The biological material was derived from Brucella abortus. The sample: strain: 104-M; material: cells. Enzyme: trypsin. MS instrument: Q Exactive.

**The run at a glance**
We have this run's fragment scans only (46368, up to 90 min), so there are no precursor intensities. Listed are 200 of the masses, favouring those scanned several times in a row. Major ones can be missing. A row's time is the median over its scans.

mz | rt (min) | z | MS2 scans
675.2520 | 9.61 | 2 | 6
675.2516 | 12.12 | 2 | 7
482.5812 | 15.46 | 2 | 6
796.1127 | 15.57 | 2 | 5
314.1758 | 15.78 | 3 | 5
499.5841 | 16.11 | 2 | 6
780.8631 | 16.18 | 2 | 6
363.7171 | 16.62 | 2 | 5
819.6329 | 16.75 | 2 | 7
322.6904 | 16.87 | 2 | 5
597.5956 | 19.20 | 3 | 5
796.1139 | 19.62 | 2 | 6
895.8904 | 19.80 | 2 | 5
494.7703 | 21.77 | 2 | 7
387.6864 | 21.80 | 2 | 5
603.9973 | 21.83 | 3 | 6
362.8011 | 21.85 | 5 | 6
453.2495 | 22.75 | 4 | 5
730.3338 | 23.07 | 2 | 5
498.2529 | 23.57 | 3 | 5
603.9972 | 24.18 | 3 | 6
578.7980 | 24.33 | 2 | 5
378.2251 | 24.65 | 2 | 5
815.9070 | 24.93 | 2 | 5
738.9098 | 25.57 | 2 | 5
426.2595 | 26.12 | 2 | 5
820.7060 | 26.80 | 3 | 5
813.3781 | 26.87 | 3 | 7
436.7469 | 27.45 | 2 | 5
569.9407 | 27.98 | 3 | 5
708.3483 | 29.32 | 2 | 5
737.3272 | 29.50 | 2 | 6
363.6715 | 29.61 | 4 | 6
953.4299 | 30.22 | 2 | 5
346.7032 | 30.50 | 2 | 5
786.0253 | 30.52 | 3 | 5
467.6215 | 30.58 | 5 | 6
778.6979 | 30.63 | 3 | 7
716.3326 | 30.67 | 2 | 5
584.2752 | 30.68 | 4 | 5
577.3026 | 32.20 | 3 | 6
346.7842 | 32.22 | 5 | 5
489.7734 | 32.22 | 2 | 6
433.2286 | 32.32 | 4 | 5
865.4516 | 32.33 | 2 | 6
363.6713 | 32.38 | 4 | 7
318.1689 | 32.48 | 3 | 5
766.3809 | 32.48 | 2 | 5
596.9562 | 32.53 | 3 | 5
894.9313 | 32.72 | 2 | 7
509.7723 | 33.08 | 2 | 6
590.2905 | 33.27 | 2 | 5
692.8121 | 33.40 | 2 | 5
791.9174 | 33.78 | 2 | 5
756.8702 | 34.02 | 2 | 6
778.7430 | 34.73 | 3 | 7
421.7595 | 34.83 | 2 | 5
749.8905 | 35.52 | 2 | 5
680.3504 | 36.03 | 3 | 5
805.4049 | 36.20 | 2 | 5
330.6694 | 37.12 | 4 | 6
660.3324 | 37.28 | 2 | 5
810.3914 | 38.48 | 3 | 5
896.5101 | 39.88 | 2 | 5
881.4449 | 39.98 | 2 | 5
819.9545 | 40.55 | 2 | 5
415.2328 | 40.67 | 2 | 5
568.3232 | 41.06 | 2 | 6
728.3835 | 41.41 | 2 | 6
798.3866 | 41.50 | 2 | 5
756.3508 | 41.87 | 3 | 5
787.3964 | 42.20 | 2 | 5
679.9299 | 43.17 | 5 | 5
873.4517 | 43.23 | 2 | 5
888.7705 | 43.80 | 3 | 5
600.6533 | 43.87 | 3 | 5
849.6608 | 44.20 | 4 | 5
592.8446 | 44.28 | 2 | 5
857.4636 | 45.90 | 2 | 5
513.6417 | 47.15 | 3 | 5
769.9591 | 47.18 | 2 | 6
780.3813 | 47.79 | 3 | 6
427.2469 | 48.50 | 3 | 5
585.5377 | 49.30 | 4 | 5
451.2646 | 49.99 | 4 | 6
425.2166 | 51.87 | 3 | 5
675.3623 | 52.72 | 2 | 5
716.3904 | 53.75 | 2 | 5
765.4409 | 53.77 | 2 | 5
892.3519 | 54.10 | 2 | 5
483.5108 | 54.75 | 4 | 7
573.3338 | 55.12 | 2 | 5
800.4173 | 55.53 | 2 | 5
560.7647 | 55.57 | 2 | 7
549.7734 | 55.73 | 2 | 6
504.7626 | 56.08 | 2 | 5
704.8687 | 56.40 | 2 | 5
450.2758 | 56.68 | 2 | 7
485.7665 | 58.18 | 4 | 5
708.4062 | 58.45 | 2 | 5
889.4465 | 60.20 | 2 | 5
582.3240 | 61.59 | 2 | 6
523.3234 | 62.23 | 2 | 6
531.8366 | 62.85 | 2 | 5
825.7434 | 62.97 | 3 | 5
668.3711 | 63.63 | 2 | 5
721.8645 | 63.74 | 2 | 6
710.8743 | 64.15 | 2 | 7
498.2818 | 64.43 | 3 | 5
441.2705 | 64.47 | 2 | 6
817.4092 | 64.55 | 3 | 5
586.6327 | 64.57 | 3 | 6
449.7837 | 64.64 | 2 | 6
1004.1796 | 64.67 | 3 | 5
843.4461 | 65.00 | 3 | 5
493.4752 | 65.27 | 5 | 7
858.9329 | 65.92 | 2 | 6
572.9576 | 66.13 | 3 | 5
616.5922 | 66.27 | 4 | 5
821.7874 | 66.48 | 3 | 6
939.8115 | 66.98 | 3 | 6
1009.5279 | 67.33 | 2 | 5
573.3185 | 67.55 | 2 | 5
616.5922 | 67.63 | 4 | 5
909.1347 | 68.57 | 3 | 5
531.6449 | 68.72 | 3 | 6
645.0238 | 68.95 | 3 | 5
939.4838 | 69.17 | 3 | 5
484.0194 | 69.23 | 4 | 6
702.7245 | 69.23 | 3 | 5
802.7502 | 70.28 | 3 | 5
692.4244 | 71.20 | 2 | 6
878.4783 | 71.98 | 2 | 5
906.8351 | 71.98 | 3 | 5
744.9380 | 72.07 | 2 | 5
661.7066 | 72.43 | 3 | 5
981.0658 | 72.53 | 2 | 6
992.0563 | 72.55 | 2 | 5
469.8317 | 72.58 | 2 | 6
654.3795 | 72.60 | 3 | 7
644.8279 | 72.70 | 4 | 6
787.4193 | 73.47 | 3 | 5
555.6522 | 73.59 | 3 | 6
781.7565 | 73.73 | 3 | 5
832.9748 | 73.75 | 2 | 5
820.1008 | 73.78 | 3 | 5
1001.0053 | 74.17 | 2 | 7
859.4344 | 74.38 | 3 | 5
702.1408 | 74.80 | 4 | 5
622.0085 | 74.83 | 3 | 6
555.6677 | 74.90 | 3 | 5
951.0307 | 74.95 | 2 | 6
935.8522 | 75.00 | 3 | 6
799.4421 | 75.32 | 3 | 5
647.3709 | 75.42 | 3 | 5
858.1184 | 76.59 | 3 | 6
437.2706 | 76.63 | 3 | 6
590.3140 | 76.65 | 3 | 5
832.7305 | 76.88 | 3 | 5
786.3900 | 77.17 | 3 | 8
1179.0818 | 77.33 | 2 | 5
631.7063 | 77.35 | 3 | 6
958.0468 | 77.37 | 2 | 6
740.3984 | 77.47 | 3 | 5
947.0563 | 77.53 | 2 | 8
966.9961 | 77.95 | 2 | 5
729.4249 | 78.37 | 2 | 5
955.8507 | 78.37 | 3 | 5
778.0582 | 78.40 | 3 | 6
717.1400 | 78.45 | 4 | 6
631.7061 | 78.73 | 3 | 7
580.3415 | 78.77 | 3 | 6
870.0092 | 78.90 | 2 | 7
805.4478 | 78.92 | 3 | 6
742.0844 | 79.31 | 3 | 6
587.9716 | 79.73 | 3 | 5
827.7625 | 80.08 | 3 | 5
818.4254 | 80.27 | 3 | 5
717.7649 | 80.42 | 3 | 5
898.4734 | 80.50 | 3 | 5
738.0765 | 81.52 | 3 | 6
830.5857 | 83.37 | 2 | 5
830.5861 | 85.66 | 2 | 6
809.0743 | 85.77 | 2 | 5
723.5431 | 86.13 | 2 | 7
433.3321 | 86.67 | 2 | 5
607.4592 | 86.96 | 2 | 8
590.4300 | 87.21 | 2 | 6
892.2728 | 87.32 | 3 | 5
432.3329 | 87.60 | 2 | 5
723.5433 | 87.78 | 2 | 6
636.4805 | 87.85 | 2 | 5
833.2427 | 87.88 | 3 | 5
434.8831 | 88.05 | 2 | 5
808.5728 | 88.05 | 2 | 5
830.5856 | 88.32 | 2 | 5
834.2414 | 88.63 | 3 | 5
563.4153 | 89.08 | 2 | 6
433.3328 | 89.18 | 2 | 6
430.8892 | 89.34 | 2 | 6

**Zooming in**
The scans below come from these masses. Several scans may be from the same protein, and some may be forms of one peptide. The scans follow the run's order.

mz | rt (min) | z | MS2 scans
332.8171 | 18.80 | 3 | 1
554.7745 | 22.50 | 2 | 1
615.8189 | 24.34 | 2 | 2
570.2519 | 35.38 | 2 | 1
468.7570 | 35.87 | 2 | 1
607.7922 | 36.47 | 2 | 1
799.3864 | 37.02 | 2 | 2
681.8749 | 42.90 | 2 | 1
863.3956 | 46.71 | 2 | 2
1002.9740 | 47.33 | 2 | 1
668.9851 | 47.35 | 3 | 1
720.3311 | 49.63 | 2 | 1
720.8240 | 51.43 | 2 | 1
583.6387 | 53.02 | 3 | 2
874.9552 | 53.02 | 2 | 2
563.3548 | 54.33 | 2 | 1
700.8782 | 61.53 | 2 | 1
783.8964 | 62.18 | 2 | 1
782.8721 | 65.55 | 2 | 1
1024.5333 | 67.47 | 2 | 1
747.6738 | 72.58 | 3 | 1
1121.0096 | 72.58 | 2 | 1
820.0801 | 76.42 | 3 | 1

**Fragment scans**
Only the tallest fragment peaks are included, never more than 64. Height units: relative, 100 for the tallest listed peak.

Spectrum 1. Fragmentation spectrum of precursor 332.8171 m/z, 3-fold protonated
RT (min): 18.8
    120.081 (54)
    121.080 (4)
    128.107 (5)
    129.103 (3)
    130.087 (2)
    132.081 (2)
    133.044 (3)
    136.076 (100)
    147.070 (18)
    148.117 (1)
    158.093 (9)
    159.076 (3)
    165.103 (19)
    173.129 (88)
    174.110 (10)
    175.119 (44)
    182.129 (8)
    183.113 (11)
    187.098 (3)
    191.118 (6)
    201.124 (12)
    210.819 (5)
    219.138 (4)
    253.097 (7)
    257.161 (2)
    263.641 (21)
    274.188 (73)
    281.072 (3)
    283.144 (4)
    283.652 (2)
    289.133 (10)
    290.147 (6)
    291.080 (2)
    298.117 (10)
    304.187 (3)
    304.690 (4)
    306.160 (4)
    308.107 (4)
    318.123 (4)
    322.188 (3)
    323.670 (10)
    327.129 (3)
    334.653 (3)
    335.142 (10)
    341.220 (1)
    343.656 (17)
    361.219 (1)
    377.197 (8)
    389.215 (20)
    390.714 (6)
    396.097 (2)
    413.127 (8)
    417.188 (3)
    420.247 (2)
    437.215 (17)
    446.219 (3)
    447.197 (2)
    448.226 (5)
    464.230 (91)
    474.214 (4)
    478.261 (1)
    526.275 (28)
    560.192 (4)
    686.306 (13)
Best match: YFC[Carbamidomethyl]HDVR, 99%
Protein: Fumarate hydratase class I (fumB, Q57DG1)
Peak identities:
175.119  y1
274.188  y2
389.215  y3
526.275  y4
263.641  y4^2+
686.306  y5
343.656  y5^2+
417.188  y6^2+
158.093  y1-NH3
257.161  y2-NH3
334.653  y5-H2O^2+
335.142  y5-NH3^2+
283.144  a2
308.107  internal FC[Carbamidomethyl]
413.127  internal C[Carbamidomethyl]HD
560.192  internal FC[Carbamidomethyl]HD
120.081  imm F
133.044  imm C(cam)
136.076  imm Y

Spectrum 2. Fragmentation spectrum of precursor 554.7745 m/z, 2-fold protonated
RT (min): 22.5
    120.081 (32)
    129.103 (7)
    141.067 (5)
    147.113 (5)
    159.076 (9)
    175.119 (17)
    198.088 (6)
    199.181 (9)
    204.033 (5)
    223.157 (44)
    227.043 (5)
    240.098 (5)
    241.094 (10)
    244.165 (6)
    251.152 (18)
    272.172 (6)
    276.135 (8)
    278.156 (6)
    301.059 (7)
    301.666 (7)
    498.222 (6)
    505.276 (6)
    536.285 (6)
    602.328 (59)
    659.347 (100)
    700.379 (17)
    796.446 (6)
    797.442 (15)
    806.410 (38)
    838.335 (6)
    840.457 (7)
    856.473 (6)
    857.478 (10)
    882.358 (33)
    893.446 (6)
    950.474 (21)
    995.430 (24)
Best match: ASGSFGPTTAGR, 99%
Protein: Fumarate hydratase class I (fumB, Q57DG1)
Peak identities:
175.119  y1
505.276  y5
602.328  y6
301.666  y6^2+
659.347  y7
806.410  y8
893.446  y9
950.474  y10
159.076  b2
141.067  b2-H2O
198.088  b3-H2O
120.081  imm F

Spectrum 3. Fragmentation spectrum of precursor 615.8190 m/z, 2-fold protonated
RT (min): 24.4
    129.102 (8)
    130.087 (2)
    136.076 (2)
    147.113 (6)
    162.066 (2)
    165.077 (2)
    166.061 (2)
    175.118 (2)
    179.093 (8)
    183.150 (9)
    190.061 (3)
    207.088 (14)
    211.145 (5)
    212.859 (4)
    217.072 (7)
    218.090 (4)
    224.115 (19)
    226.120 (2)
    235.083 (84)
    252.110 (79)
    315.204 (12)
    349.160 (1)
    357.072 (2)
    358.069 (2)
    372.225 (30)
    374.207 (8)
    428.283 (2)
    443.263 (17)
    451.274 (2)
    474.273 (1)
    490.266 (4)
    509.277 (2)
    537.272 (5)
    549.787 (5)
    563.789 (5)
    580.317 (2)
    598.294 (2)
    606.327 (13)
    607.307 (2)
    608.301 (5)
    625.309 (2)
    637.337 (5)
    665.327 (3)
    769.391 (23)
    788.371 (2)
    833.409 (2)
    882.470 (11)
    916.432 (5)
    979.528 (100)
Best match: NHPIYYAGPAK, 99%
Protein: Fumarate hydratase class I (fumB, Q57DG1)
Peak identities:
147.113  y1
315.204  y3
372.225  y4
443.263  y5
606.327  y6
769.391  y7
882.470  y8
979.528  y9
490.266  y9^2+
252.110  b2
349.160  b3
625.309  b5
788.371  b6
916.432  b8
129.102  y1-H2O
130.087  y1-NH3
235.083  b2-NH3
224.115  a2
607.307  precursor-NH3^2+
183.150  internal PI-CO
211.145  internal PI
226.120  internal AGP
374.207  internal PIY
537.272  internal PIYY
665.327  internal PIYYAG
136.076  imm Y

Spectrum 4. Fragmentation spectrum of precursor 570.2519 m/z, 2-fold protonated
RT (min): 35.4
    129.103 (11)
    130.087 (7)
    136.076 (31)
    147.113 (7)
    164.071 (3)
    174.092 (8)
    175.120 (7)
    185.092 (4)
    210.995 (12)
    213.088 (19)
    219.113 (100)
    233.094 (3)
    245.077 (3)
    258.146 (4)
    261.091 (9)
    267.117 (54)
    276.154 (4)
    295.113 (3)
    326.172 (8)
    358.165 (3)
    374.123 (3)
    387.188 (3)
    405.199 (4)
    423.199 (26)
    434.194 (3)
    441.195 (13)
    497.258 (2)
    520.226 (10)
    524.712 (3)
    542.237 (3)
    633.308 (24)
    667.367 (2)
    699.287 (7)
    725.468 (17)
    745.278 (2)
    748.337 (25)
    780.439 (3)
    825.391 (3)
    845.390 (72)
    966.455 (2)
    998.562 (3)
Best match: YMPDIDEEK, 99%
Protein: Fumarate hydratase class I (fumB, Q57DG1)
Peak identities:
147.113  y1
276.154  y2
405.199  y3
520.226  y4
633.308  y5
748.337  y6
845.390  y7
423.199  y7^2+
295.113  b2
129.103  y1-H2O
130.087  y1-NH3
258.146  y2-H2O
387.188  y3-H2O
267.117  a2
185.092  internal PD-CO
213.088  internal PD
245.077  internal DE
326.172  internal PDI
374.123  internal DEE
441.195  internal PDID
699.287  internal PDIDEE
136.076  imm Y

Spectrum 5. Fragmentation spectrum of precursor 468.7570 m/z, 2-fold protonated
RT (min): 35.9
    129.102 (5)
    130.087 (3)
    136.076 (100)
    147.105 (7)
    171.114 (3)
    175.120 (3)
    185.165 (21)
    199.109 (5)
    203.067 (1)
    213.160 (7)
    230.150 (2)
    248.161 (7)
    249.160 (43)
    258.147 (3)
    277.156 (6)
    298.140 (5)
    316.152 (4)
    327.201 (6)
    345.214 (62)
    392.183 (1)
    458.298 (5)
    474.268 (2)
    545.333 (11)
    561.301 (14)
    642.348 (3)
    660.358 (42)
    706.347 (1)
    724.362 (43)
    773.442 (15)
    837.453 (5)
Best match: YLDSLPTK, 99%
Protein: Fumarate hydratase class I (fumB, Q57DG1)
Peak identities:
248.161  y2
345.214  y3
458.298  y4
545.333  y5
660.358  y6
773.442  y7
277.156  b2
392.183  b3
129.102  y1-H2O
130.087  y1-NH3
230.150  y2-H2O
327.201  y3-H2O
642.348  y6-H2O
249.160  a2
171.114  internal PT-CO
199.109  internal PT
203.067  internal DS
298.140  internal LDS-H2O
316.152  internal LDS
136.076  imm Y

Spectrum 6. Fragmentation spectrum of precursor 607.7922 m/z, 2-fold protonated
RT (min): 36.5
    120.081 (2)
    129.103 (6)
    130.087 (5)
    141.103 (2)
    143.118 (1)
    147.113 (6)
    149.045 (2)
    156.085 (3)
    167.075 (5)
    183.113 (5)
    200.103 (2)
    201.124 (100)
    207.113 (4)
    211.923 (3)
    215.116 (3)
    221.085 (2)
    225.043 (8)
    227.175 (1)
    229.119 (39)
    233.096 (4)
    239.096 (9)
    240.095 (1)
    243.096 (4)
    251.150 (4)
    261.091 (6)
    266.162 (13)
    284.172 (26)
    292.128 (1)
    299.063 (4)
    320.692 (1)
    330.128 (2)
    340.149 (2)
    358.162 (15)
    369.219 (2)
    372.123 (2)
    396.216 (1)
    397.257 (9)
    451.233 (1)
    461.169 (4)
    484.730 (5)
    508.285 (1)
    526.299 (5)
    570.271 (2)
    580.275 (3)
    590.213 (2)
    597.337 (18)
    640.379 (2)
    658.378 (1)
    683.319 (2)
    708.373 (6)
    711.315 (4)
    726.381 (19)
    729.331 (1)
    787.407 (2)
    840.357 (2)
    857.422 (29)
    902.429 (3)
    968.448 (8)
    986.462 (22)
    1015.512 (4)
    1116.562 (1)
Best match: DLEMEAEIHK, 99%
Protein: Fumarate hydratase class I (fumB, Q57DG1)
Peak identities:
147.113  y1
284.172  y2
397.257  y3
526.299  y4
597.337  y5
726.381  y6
857.422  y7
986.462  y8
229.119  b2
358.162  b3
129.103  y1-H2O
130.087  y1-NH3
266.162  y2-H2O
508.285  y4-H2O
708.373  y6-H2O
968.448  y8-H2O
484.730  y8-H2O^2+
340.149  b3-H2O
201.124  a2
233.096  internal EM-CO
251.150  internal IH
261.091  internal EM
330.128  internal EAE
451.233  internal AEIH
461.169  internal EMEA

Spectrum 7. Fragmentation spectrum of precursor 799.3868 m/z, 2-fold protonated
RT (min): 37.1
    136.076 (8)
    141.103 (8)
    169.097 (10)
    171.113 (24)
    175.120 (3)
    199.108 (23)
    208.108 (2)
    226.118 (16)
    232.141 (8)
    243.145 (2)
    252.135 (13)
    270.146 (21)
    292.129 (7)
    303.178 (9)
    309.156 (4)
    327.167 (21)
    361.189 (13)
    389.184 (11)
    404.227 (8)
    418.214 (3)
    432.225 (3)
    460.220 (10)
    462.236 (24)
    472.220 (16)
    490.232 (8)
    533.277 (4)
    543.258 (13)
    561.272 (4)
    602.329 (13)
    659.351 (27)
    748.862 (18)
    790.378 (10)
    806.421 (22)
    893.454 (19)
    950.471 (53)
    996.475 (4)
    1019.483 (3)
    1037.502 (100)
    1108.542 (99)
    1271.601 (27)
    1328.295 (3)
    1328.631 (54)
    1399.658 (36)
Against scan 2, the neutral mass is about 489.22 Da heavier. The peaks in common include that scan's y1, y6, y7, y8, y9 and y10.
Best match: TPAGYASGSFGPTTAGR, 99%
Protein: Fumarate hydratase class I (fumB, Q57DG1)
Peak identities:
175.120  y1
232.141  y2
303.178  y3
404.227  y4
602.329  y6
659.351  y7
806.421  y8
893.454  y9
950.471  y10
1037.502  y11
1108.542  y12
1271.601  y13
1328.631  y14
1399.658  y15
748.862  y16^2+
199.108  b2
270.146  b3
327.167  b4
490.232  b5
561.272  b6
1019.483  y11-H2O
252.135  b3-H2O
309.156  b4-H2O
472.220  b5-H2O
543.258  b6-H2O
171.113  a2
462.236  a5
533.277  a6
790.378  precursor-H2O^2+
141.103  internal PA-CO
169.097  internal PA
226.118  internal PAG
292.129  internal AGY
389.184  internal PAGY
460.220  internal PAGYA
136.076  imm Y

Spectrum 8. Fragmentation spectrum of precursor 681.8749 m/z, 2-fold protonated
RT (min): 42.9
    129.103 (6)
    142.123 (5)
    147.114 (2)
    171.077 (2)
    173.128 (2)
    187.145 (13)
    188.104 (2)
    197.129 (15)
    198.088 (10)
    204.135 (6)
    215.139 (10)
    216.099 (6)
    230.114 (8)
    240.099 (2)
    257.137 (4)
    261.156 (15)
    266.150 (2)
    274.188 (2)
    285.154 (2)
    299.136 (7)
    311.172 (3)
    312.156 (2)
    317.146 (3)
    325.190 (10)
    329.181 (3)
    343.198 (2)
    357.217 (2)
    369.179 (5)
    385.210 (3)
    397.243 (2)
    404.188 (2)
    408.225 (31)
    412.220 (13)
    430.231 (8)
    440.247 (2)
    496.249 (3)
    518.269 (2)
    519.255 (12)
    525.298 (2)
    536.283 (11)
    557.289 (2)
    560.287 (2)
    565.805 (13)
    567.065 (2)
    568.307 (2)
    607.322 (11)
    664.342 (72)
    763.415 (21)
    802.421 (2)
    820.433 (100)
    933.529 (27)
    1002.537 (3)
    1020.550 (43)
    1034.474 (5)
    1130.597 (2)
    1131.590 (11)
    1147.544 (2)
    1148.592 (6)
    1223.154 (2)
Best match: LTQSLGVGAQFGGK, 99%
Protein: Fumarate hydratase class I (fumB, Q57DG1)
Peak identities:
147.114  y1
204.135  y2
261.156  y3
408.225  y4
536.283  y5
607.322  y6
664.342  y7
763.415  y8
820.433  y9
1020.550  y11
215.139  b2
343.198  b3
430.231  b4
129.103  y1-H2O
519.255  y5-NH3
1002.537  y11-H2O
1130.597  y12-H2O
1131.590  y12-NH3
565.805  y12-H2O^2+
197.129  b2-H2O
325.190  b3-H2O
412.220  b4-H2O
187.145  a2
188.104  internal QS-CO
198.088  internal QS-H2O
216.099  internal QS
230.114  internal TQ
285.154  internal GVGA
299.136  internal TQS-H2O
311.172  internal QSL-H2O
317.146  internal TQS
329.181  internal QSL
357.217  internal SLGV

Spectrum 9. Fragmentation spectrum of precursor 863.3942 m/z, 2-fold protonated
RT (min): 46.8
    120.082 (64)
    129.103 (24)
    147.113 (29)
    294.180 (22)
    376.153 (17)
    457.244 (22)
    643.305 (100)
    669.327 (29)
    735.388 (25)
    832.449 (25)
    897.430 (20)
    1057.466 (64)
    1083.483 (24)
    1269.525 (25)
Best match: ERLEN[Deamidated]GEPMPDYFK, 90%
Protein: Fumarate hydratase class I (fumB, Q57DG1)
Peak identities:
147.113  y1
294.180  y2
457.244  y3
669.327  y5
897.430  y7
1083.483  y9
643.305  b5
1057.466  b9
1269.525  b11
129.103  y1-H2O
376.153  internal PDY
120.082  imm F

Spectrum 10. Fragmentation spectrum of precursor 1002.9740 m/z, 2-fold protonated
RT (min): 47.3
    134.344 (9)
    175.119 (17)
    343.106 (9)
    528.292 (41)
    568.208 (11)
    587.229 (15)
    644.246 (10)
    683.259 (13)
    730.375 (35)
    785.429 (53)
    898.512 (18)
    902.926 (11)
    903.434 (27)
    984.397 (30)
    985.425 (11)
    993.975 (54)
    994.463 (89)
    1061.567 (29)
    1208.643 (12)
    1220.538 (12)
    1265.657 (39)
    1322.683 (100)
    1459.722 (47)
Best match: EAC[Carbamidomethyl]GQHGGFYLGSIGGPAAR, 99%
Protein: Fumarate hydratase class I (fumB, Q57DG1)
Peak identities:
175.119  y1
528.292  y6
785.429  y9
898.512  y10
1061.567  y11
1208.643  y12
1265.657  y13
1322.683  y14
1459.722  y15
730.375  y15^2+
902.926  y18^2+
683.259  b6
343.106  b3-H2O
993.975  precursor-H2O^2+
994.463  precursor-NH3^2+

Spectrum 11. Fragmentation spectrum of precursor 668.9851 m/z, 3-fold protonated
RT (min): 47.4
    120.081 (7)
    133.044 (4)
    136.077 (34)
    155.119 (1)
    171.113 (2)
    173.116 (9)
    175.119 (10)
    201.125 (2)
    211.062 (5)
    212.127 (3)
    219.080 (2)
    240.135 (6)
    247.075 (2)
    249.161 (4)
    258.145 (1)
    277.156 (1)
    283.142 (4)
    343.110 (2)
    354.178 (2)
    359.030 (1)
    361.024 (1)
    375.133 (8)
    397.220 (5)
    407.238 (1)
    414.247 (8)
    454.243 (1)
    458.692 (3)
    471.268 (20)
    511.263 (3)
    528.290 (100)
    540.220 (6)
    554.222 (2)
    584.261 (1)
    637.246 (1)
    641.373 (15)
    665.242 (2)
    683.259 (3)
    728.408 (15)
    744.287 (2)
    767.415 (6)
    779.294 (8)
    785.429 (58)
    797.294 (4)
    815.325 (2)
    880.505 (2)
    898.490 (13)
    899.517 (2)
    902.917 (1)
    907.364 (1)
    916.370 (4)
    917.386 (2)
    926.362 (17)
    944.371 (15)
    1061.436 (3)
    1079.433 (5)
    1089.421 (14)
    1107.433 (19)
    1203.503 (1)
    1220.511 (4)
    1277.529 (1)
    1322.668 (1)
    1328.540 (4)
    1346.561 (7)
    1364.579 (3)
Same neutral mass as scan 10, at another charge and at about the same time. Shared peaks include scan 10's b6, y1, y6 and y9.
Best match: EAC[Carbamidomethyl]GQHGGFYLGSIGGPAAR, 99%
Protein: Fumarate hydratase class I (fumB, Q57DG1)
Peak identities:
175.119  y1
414.247  y4
471.268  y5
528.290  y6
641.373  y7
728.408  y8
785.429  y9
683.259  b6
797.294  b8
944.371  b9
1107.433  b10
554.222  b10^2+
1220.511  b11
1277.529  b12
1364.579  b13
397.220  y4-NH3
454.243  y5-NH3
511.263  y6-NH3
767.415  y9-H2O
880.505  y10-H2O
343.110  b3-H2O
665.242  b6-H2O
779.294  b8-H2O
926.362  b9-H2O
1089.421  b10-H2O
1203.503  b11-NH3
1346.561  b13-H2O
916.370  a9
1079.433  a10
171.113  internal LG
201.125  internal SI
240.135  internal PAA
249.161  internal YL-CO
258.145  internal LGS
277.156  internal YL
283.142  internal GGPA
120.081  imm F
133.044  imm C(cam)
136.077  imm Y

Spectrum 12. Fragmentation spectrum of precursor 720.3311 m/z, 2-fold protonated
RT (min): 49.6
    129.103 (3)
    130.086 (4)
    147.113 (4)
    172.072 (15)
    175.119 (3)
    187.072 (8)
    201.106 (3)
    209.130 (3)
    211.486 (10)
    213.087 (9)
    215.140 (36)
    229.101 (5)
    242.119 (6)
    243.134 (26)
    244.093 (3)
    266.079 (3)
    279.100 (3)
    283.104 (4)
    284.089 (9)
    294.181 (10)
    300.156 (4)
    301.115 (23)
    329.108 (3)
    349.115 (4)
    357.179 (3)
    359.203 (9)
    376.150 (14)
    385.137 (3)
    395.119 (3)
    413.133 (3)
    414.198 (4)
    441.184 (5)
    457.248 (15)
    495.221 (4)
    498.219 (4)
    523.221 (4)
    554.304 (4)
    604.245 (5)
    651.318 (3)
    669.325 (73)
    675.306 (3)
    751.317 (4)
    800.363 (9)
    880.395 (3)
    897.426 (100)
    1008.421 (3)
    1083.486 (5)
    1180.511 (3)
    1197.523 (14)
Compared with scan 9, this peptide measures about 286.13 Da lighter. Shared peaks include scan 9's y1, y2, y3, y5, y7 and y9. Shifted by that mass: that scan's b5 to 357.179 (b3 here).
Best match: LENGEPMPDYFK, 99%
Protein: Fumarate hydratase class I (fumB, Q57DG1)
Peak identities:
147.113  y1
294.181  y2
457.248  y3
669.325  y5
800.363  y6
897.426  y7
1083.486  y9
1197.523  y10
243.134  b2
357.179  b3
414.198  b4
129.103  y1-H2O
130.086  y1-NH3
651.318  y5-H2O
880.395  y7-NH3
1180.511  y10-NH3
215.140  a2
172.072  internal NG
187.072  internal GE
201.106  internal PM-CO
213.087  internal PD
229.101  internal PM
244.093  internal EN
279.100  internal DY
283.104  internal ENG-H2O
301.115  internal ENG
376.150  internal PDY
441.184  internal PMPD
523.221  internal PDYF
604.245  internal PMPDY
751.317  internal PMPDYF

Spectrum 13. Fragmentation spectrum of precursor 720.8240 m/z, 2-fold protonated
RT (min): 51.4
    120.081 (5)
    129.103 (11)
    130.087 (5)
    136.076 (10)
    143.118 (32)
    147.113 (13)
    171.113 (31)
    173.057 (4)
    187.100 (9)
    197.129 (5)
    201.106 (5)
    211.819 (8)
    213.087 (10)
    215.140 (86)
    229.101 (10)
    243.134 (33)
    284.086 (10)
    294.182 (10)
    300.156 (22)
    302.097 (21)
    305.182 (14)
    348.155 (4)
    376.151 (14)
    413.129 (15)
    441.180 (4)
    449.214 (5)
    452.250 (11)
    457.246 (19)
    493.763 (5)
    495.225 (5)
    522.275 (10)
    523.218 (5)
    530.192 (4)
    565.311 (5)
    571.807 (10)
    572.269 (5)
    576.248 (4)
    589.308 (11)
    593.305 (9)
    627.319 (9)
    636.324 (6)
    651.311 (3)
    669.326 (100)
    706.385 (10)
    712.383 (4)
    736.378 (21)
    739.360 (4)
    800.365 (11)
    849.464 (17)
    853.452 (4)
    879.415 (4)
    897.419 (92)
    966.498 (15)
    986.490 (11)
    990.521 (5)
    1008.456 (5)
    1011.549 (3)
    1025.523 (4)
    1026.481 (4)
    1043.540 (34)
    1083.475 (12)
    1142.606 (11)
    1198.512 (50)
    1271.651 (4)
Relative to scan 12, this peptide measures about 0.99 Da heavier. Shared peaks include scan 12's b2, y1, y2, y3, y5, y6, y7 and y9. Shifted by that mass: scan 12's y10 to 1198.512.
Best match: LEN[Deamidated]GEPMPDYFK, 99%
Protein: Fumarate hydratase class I (fumB, Q57DG1)
Peak identities:
147.113  y1
294.182  y2
457.246  y3
572.269  y4
669.326  y5
800.365  y6
897.419  y7
449.214  y7^2+
1083.475  y9
1198.512  y10
243.134  b2
129.103  y1-H2O
130.087  y1-NH3
651.311  y5-H2O
879.415  y7-H2O
1008.456  y8-H2O
215.140  a2
173.057  internal N[Deamidated]G
201.106  internal PM-CO
213.087  internal PD
229.101  internal PM
284.086  internal EN[Deamidated]G-H2O
302.097  internal EN[Deamidated]G
376.151  internal PDY
441.180  internal PMPD
523.218  internal PDYF
120.081  imm F
136.076  imm Y

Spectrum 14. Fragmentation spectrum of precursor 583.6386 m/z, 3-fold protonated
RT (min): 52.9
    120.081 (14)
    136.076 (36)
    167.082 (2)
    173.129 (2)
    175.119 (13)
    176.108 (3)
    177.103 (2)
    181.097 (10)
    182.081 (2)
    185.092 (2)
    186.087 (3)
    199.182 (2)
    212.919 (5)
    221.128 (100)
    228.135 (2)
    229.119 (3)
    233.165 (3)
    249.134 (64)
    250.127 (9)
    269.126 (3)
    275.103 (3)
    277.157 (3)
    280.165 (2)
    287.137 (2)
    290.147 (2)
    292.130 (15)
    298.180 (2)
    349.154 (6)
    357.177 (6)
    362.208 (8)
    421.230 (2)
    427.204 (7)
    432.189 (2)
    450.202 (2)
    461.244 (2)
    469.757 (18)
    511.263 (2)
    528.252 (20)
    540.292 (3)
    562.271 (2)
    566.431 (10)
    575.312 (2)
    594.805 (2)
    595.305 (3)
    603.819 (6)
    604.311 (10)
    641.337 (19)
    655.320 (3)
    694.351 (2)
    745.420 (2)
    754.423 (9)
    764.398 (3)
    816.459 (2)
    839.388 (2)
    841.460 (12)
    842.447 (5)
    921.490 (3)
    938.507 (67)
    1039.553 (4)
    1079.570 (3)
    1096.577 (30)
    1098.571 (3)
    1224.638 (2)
Best match: TFLYQGTPSLLTHDR, 99%
Protein: Fumarate hydratase class I (fumB, Q57DG1)
Peak identities:
175.119  y1
290.147  y2
427.204  y3
528.252  y4
641.337  y5
754.423  y6
841.460  y7
421.230  y7^2+
938.507  y8
469.757  y8^2+
1039.553  y9
1096.577  y10
1224.638  y11
694.351  y12^2+
362.208  b3
461.244  y8-NH3^2+
603.819  y11-H2O^2+
604.311  y11-NH3^2+
221.128  a2
167.082  internal PS-H2O
185.092  internal PS
186.087  internal QG
269.126  internal QGT-H2O
277.157  internal LY
287.137  internal QGT
292.130  internal YQ
349.154  internal YQG
450.202  internal YQGT
120.081  imm F
136.076  imm Y

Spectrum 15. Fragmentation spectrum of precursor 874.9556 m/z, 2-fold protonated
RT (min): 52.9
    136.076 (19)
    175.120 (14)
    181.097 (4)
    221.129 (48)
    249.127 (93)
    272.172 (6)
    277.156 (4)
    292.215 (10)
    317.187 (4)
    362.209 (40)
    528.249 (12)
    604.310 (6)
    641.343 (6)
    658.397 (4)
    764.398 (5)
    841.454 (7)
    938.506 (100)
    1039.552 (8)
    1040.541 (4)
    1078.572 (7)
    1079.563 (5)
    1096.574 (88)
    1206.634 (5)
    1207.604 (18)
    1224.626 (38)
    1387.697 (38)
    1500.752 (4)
The same neutral mass as scan 14, at another charge and at about the same time. The peaks in common include that scan's y1, y4, y5, y7, y8, y9, y10 and y11.
Best match: TFLYQGTPSLLTHDR, 99%
Protein: Fumarate hydratase class I (fumB, Q57DG1)
Peak identities:
175.120  y1
528.249  y4
641.343  y5
841.454  y7
938.506  y8
1039.552  y9
1096.574  y10
1224.626  y11
1387.697  y12
1500.752  y13
249.127  b2
362.209  b3
1078.572  y10-H2O
1079.563  y10-NH3
1206.634  y11-H2O
1207.604  y11-NH3
604.310  y11-NH3^2+
221.129  a2
277.156  internal LY
136.076  imm Y

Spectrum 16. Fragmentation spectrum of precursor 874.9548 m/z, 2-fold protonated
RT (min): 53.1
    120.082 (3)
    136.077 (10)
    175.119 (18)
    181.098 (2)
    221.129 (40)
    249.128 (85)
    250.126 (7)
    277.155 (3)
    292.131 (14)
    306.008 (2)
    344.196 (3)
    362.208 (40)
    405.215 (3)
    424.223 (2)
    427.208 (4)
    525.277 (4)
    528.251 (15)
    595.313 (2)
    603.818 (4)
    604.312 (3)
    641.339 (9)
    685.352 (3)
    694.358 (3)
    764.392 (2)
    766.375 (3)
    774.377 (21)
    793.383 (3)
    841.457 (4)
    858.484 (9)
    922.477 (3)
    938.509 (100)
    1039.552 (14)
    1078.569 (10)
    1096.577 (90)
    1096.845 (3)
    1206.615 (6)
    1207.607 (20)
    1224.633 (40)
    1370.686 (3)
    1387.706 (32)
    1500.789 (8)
Same neutral mass as scan 14, at another charge and at about the same time. Shared peaks include scan 14's y4, y5, y7, y8, y9, y10, y11 and y12^2+.
Best match: TFLYQGTPSLLTHDR, 99%
Protein: Fumarate hydratase class I (fumB, Q57DG1)
Peak identities:
175.119  y1
427.208  y3
528.251  y4
641.339  y5
841.457  y7
938.509  y8
1039.552  y9
1096.577  y10
1224.633  y11
1387.706  y12
694.358  y12^2+
1500.789  y13
249.128  b2
362.208  b3
525.277  b4
1078.569  y10-H2O
1206.615  y11-H2O
1207.607  y11-NH3
603.818  y11-H2O^2+
604.312  y11-NH3^2+
1370.686  y12-NH3
685.352  y12-H2O^2+
344.196  b3-H2O
793.383  b7-H2O
221.129  a2
277.155  internal LY
292.131  internal YQ
405.215  internal LYQ
424.223  internal FLY
120.082  imm F
136.077  imm Y

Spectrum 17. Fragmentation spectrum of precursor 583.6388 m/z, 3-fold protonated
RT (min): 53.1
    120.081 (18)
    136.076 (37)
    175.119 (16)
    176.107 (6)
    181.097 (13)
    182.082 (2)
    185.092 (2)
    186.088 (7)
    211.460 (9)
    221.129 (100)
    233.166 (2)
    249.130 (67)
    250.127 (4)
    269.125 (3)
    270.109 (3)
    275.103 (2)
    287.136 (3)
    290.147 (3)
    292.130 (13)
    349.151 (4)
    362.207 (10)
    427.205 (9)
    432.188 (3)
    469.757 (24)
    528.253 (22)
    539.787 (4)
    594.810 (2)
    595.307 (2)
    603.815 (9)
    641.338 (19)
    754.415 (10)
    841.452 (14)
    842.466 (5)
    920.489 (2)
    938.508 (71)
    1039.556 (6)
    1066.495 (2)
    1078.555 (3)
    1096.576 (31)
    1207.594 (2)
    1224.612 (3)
Same neutral mass as scan 16, in a different charge state and at about the same time. The peaks in common include scan 16's y1, y3, y4, y5, y7, y8, y9 and y10.
Best match: TFLYQGTPSLLTHDR, 99%
Protein: Fumarate hydratase class I (fumB, Q57DG1)
Peak identities:
175.119  y1
290.147  y2
427.205  y3
528.253  y4
641.338  y5
754.415  y6
841.452  y7
938.508  y8
469.757  y8^2+
1039.556  y9
1096.576  y10
362.207  b3
920.489  y8-H2O
1078.555  y10-H2O
539.787  y10-H2O^2+
603.815  y11-H2O^2+
221.129  a2
185.092  internal PS
186.088  internal QG
269.125  internal QGT-H2O
287.136  internal QGT
292.130  internal YQ
349.151  internal YQG
120.081  imm F
136.076  imm Y

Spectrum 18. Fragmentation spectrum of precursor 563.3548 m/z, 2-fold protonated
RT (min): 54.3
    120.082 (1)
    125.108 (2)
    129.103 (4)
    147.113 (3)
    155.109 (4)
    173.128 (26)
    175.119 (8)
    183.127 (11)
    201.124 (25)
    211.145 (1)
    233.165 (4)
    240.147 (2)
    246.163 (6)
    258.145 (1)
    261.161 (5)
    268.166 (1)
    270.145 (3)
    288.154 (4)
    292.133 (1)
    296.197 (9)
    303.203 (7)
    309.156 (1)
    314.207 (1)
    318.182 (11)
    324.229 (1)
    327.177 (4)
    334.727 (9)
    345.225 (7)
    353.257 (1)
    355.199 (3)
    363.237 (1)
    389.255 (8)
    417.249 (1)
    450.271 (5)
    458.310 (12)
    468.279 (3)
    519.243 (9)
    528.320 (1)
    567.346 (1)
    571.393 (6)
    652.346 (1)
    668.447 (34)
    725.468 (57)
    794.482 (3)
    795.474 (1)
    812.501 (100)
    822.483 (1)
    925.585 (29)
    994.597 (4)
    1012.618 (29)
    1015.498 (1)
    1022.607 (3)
Best match: LSLSGPIIVAR, 99%
Protein: Fumarate hydratase class I (fumB, Q57DG1)
Peak identities:
175.119  y1
345.225  y3
458.310  y4
571.393  y5
668.447  y6
334.727  y6^2+
725.468  y7
363.237  y7^2+
812.501  y8
925.585  y9
1012.618  y10
201.124  b2
314.207  b3
795.474  y8-NH3
296.197  b3-H2O
173.128  a2
211.145  internal PI
258.145  internal LSG
268.166  internal GPI
270.145  internal SLS-H2O
288.154  internal SLS
324.229  internal PII
355.199  internal LSGP

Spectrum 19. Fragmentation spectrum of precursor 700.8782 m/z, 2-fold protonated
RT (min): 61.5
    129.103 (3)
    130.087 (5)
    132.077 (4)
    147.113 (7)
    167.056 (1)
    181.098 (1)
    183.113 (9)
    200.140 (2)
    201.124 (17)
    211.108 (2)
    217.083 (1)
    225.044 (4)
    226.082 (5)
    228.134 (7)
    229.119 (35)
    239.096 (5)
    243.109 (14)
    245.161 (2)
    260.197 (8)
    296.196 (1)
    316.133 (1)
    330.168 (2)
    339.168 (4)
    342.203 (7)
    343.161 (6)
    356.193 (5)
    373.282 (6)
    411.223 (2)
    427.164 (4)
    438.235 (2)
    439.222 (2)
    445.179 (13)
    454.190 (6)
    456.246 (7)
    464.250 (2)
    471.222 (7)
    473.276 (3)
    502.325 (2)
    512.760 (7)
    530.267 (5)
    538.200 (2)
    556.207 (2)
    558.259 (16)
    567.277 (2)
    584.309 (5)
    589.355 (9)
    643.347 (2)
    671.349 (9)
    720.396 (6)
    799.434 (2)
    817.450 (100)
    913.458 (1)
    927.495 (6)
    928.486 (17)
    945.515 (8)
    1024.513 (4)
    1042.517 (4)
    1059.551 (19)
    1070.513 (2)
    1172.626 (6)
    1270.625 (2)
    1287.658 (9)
Best match: IDLNQPMSEILK, 99%
Protein: Fumarate hydratase class I (fumB, Q57DG1)
Peak identities:
147.113  y1
260.197  y2
373.282  y3
502.325  y4
589.355  y5
720.396  y6
817.450  y7
945.515  y8
1059.551  y9
1172.626  y10
1287.658  y11
229.119  b2
342.203  b3
456.246  b4
584.309  b5
129.103  y1-H2O
130.087  y1-NH3
799.434  y7-H2O
927.495  y8-H2O
928.486  y8-NH3
464.250  y8-H2O^2+
1042.517  y9-NH3
1270.625  y11-NH3
211.108  b2-H2O
438.235  b4-H2O
439.222  b4-NH3
567.277  b5-NH3
201.124  a2
200.140  internal LN-CO
217.083  internal SE
228.134  internal LN
243.109  internal NQ
316.133  internal PMS
330.168  internal SEI
343.161  internal DLN
356.193  internal LNQ
445.179  internal PMSE
471.222  internal DLNQ
558.259  internal PMSEI
671.349  internal PMSEIL

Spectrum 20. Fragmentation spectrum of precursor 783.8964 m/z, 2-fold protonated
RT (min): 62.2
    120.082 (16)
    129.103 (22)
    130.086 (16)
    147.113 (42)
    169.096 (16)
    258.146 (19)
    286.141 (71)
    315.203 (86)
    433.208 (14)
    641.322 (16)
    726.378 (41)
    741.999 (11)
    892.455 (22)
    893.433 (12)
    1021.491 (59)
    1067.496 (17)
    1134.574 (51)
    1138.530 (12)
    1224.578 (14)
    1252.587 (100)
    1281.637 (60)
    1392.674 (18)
Best match: DGIFLEQLEANPAK with a sodium ion in place of a proton (+21.982 Da); the site is not settled, 90%
Protein: Fumarate hydratase class I (fumB, Q57DG1)
Peak identities:
147.113  y1
315.203  y3
892.455  y8
1021.491  y9
1134.574  y10
1281.637  y11
641.322  y11^2+
726.378  y13^2+
286.141  b3
433.208  b4
1067.496  b9
1138.530  b10
1252.587  b11
129.103  y1-H2O
130.086  y1-NH3
258.146  a3
1224.578  a11
169.096  internal PA
120.082  imm F

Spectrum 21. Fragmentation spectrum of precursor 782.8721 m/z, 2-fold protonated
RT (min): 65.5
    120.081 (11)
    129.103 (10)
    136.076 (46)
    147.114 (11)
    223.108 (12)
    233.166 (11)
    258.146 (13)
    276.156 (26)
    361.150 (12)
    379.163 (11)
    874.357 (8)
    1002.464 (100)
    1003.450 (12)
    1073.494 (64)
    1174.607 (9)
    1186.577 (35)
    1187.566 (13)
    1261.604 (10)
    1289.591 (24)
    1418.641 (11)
Best match: YSQLAPLSMFEEK and a sodium ion in place of a proton (+21.982 Da), position not fixed by the fragments, 40%
Protein: Fumarate hydratase class I (fumB, Q57DG1), if the peptide is right
Peak identities:
147.114  y1
276.156  y2
1002.464  y8
1073.494  y9
1186.577  y10
379.163  b3
1289.591  b11
1418.641  b12
129.103  y1-H2O
258.146  y2-H2O
361.150  b3-H2O
223.108  a2
120.081  imm F
136.076  imm Y

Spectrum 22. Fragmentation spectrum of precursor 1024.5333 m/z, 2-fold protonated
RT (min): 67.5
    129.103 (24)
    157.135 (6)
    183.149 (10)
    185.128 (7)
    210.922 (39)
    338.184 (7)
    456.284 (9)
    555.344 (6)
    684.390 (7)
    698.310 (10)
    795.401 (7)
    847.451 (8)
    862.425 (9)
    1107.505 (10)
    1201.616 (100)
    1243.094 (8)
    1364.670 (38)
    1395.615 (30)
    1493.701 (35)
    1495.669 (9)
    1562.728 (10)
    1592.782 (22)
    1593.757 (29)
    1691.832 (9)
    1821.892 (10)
Best match: KVEVVEYPELGMEAIWR, 90%
Protein: Fumarate hydratase class I (fumB, Q57DG1)
Peak identities:
862.425  y7
1201.616  y10
1364.670  y11
1493.701  y12
1592.782  y13
1691.832  y14
456.284  b4
555.344  b5
684.390  b6
847.451  b7
157.135  internal AI-CO
185.128  internal AI

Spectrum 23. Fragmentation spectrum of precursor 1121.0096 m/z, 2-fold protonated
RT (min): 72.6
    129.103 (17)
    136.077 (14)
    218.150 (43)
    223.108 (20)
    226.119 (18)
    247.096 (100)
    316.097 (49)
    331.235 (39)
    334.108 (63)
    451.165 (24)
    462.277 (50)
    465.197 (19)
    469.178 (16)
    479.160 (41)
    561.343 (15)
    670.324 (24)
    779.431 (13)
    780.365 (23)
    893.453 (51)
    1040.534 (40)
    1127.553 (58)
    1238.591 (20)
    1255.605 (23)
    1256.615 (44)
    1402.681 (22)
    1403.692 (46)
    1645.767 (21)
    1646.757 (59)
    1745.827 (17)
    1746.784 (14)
Best match: MDSYVDQFQSFGGSMVMLAK, 99%
Protein: Fumarate hydratase class I (fumB, Q57DG1)
Peak identities:
218.150  y2
331.235  y3
462.277  y4
561.343  y5
779.431  y7
893.453  y9
1040.534  y10
1127.553  y11
1255.605  y12
1402.681  y13
1645.767  y15
334.108  b3
129.103  y1-H2O
1238.591  y12-NH3
316.097  b3-H2O
479.160  b4-H2O
465.197  internal DSYV
136.077  imm Y

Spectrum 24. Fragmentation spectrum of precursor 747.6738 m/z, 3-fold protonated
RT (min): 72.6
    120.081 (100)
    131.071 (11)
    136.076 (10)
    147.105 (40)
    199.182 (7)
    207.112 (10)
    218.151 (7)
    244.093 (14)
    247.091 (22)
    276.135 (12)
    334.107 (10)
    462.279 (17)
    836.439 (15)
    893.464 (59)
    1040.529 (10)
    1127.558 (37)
The same neutral mass as scan 23, in a different charge state and at about the same time. Recurring here: that scan's b3, y2, y4, y9, y10 and y11.
Best match: MDSYVDQFQSFGGSMVMLAK, 90%
Protein: Fumarate hydratase class I (fumB, Q57DG1)
Peak identities:
218.151  y2
462.279  y4
836.439  y8
893.464  y9
1040.529  y10
1127.558  y11
334.107  b3
244.093  internal DQ
276.135  internal QF
120.081  imm F
136.076  imm Y

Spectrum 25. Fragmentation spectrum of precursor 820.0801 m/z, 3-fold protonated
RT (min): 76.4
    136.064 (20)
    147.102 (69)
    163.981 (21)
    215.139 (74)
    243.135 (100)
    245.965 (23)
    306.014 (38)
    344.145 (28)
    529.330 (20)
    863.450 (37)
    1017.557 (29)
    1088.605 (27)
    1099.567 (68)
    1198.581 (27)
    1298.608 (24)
Best match: IEVEDFPAFIVIDDKGNDFFK, 60%
Protein: Fumarate hydratase class I (fumB, Q57DG1), if the peptide is right
Peak identities:
1198.581  y10
863.450  y15^2+
243.135  b2
215.139  a2
344.145  internal VED

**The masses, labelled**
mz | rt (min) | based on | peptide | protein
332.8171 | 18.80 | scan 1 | YFC[Carbamidomethyl]HDVR | fumB
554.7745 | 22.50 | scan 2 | ASGSFGPTTAGR | fumB
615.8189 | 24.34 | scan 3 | NHPIYYAGPAK | fumB
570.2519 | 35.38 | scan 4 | YMPDIDEEK | fumB
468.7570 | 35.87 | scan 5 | YLDSLPTK | fumB
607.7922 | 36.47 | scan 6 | DLEMEAEIHK | fumB
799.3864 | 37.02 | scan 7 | TPAGYASGSFGPTTAGR | fumB
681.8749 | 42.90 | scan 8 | LTQSLGVGAQFGGK | fumB
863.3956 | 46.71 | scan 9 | ERLEN[Deamidated]GEPMPDYFK | fumB
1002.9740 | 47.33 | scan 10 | EAC[Carbamidomethyl]GQHGGFYLGSIGGPAAR | fumB
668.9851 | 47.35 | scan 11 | EAC[Carbamidomethyl]GQHGGFYLGSIGGPAAR | fumB
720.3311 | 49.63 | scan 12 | LENGEPMPDYFK | fumB
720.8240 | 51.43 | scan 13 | LEN[Deamidated]GEPMPDYFK | fumB
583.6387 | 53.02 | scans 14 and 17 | TFLYQGTPSLLTHDR | fumB
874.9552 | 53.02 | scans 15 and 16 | TFLYQGTPSLLTHDR | fumB
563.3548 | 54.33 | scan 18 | LSLSGPIIVAR | fumB
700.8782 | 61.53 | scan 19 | IDLNQPMSEILK | fumB
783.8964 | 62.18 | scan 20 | DGIFLEQLEANPAK with a sodium ion in place of a proton (+21.982 Da); the site is not settled | fumB
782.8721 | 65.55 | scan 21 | YSQLAPLSMFEEK and a sodium ion in place of a proton (+21.982 Da), position not fixed by the fragments (only a guess) | fumB, if the peptide is right
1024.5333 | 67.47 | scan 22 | KVEVVEYPELGMEAIWR | fumB
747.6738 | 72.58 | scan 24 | MDSYVDQFQSFGGSMVMLAK | fumB
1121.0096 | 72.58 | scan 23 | MDSYVDQFQSFGGSMVMLAK | fumB
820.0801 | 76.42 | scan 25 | IEVEDFPAFIVIDDKGNDFFK (uncertain) | fumB, if the peptide is right

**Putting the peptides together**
- Scans 1, 2, 3, 4, 5, 6, 7, 8, 9, 10, 11, 12, 13, 14, 15, 16, 17, 18, 19, 20, 22, 23 and 24: 17 peptides of Fumarate hydratase class I (fumB, Q57DG1). These scans cover residues 191-205, 250-257, 267-297, 329-351, 359-370, 381-391, 400-461, 470-489 and 497-513 of its 539 residues. Scans 21 and 25 may belong here too.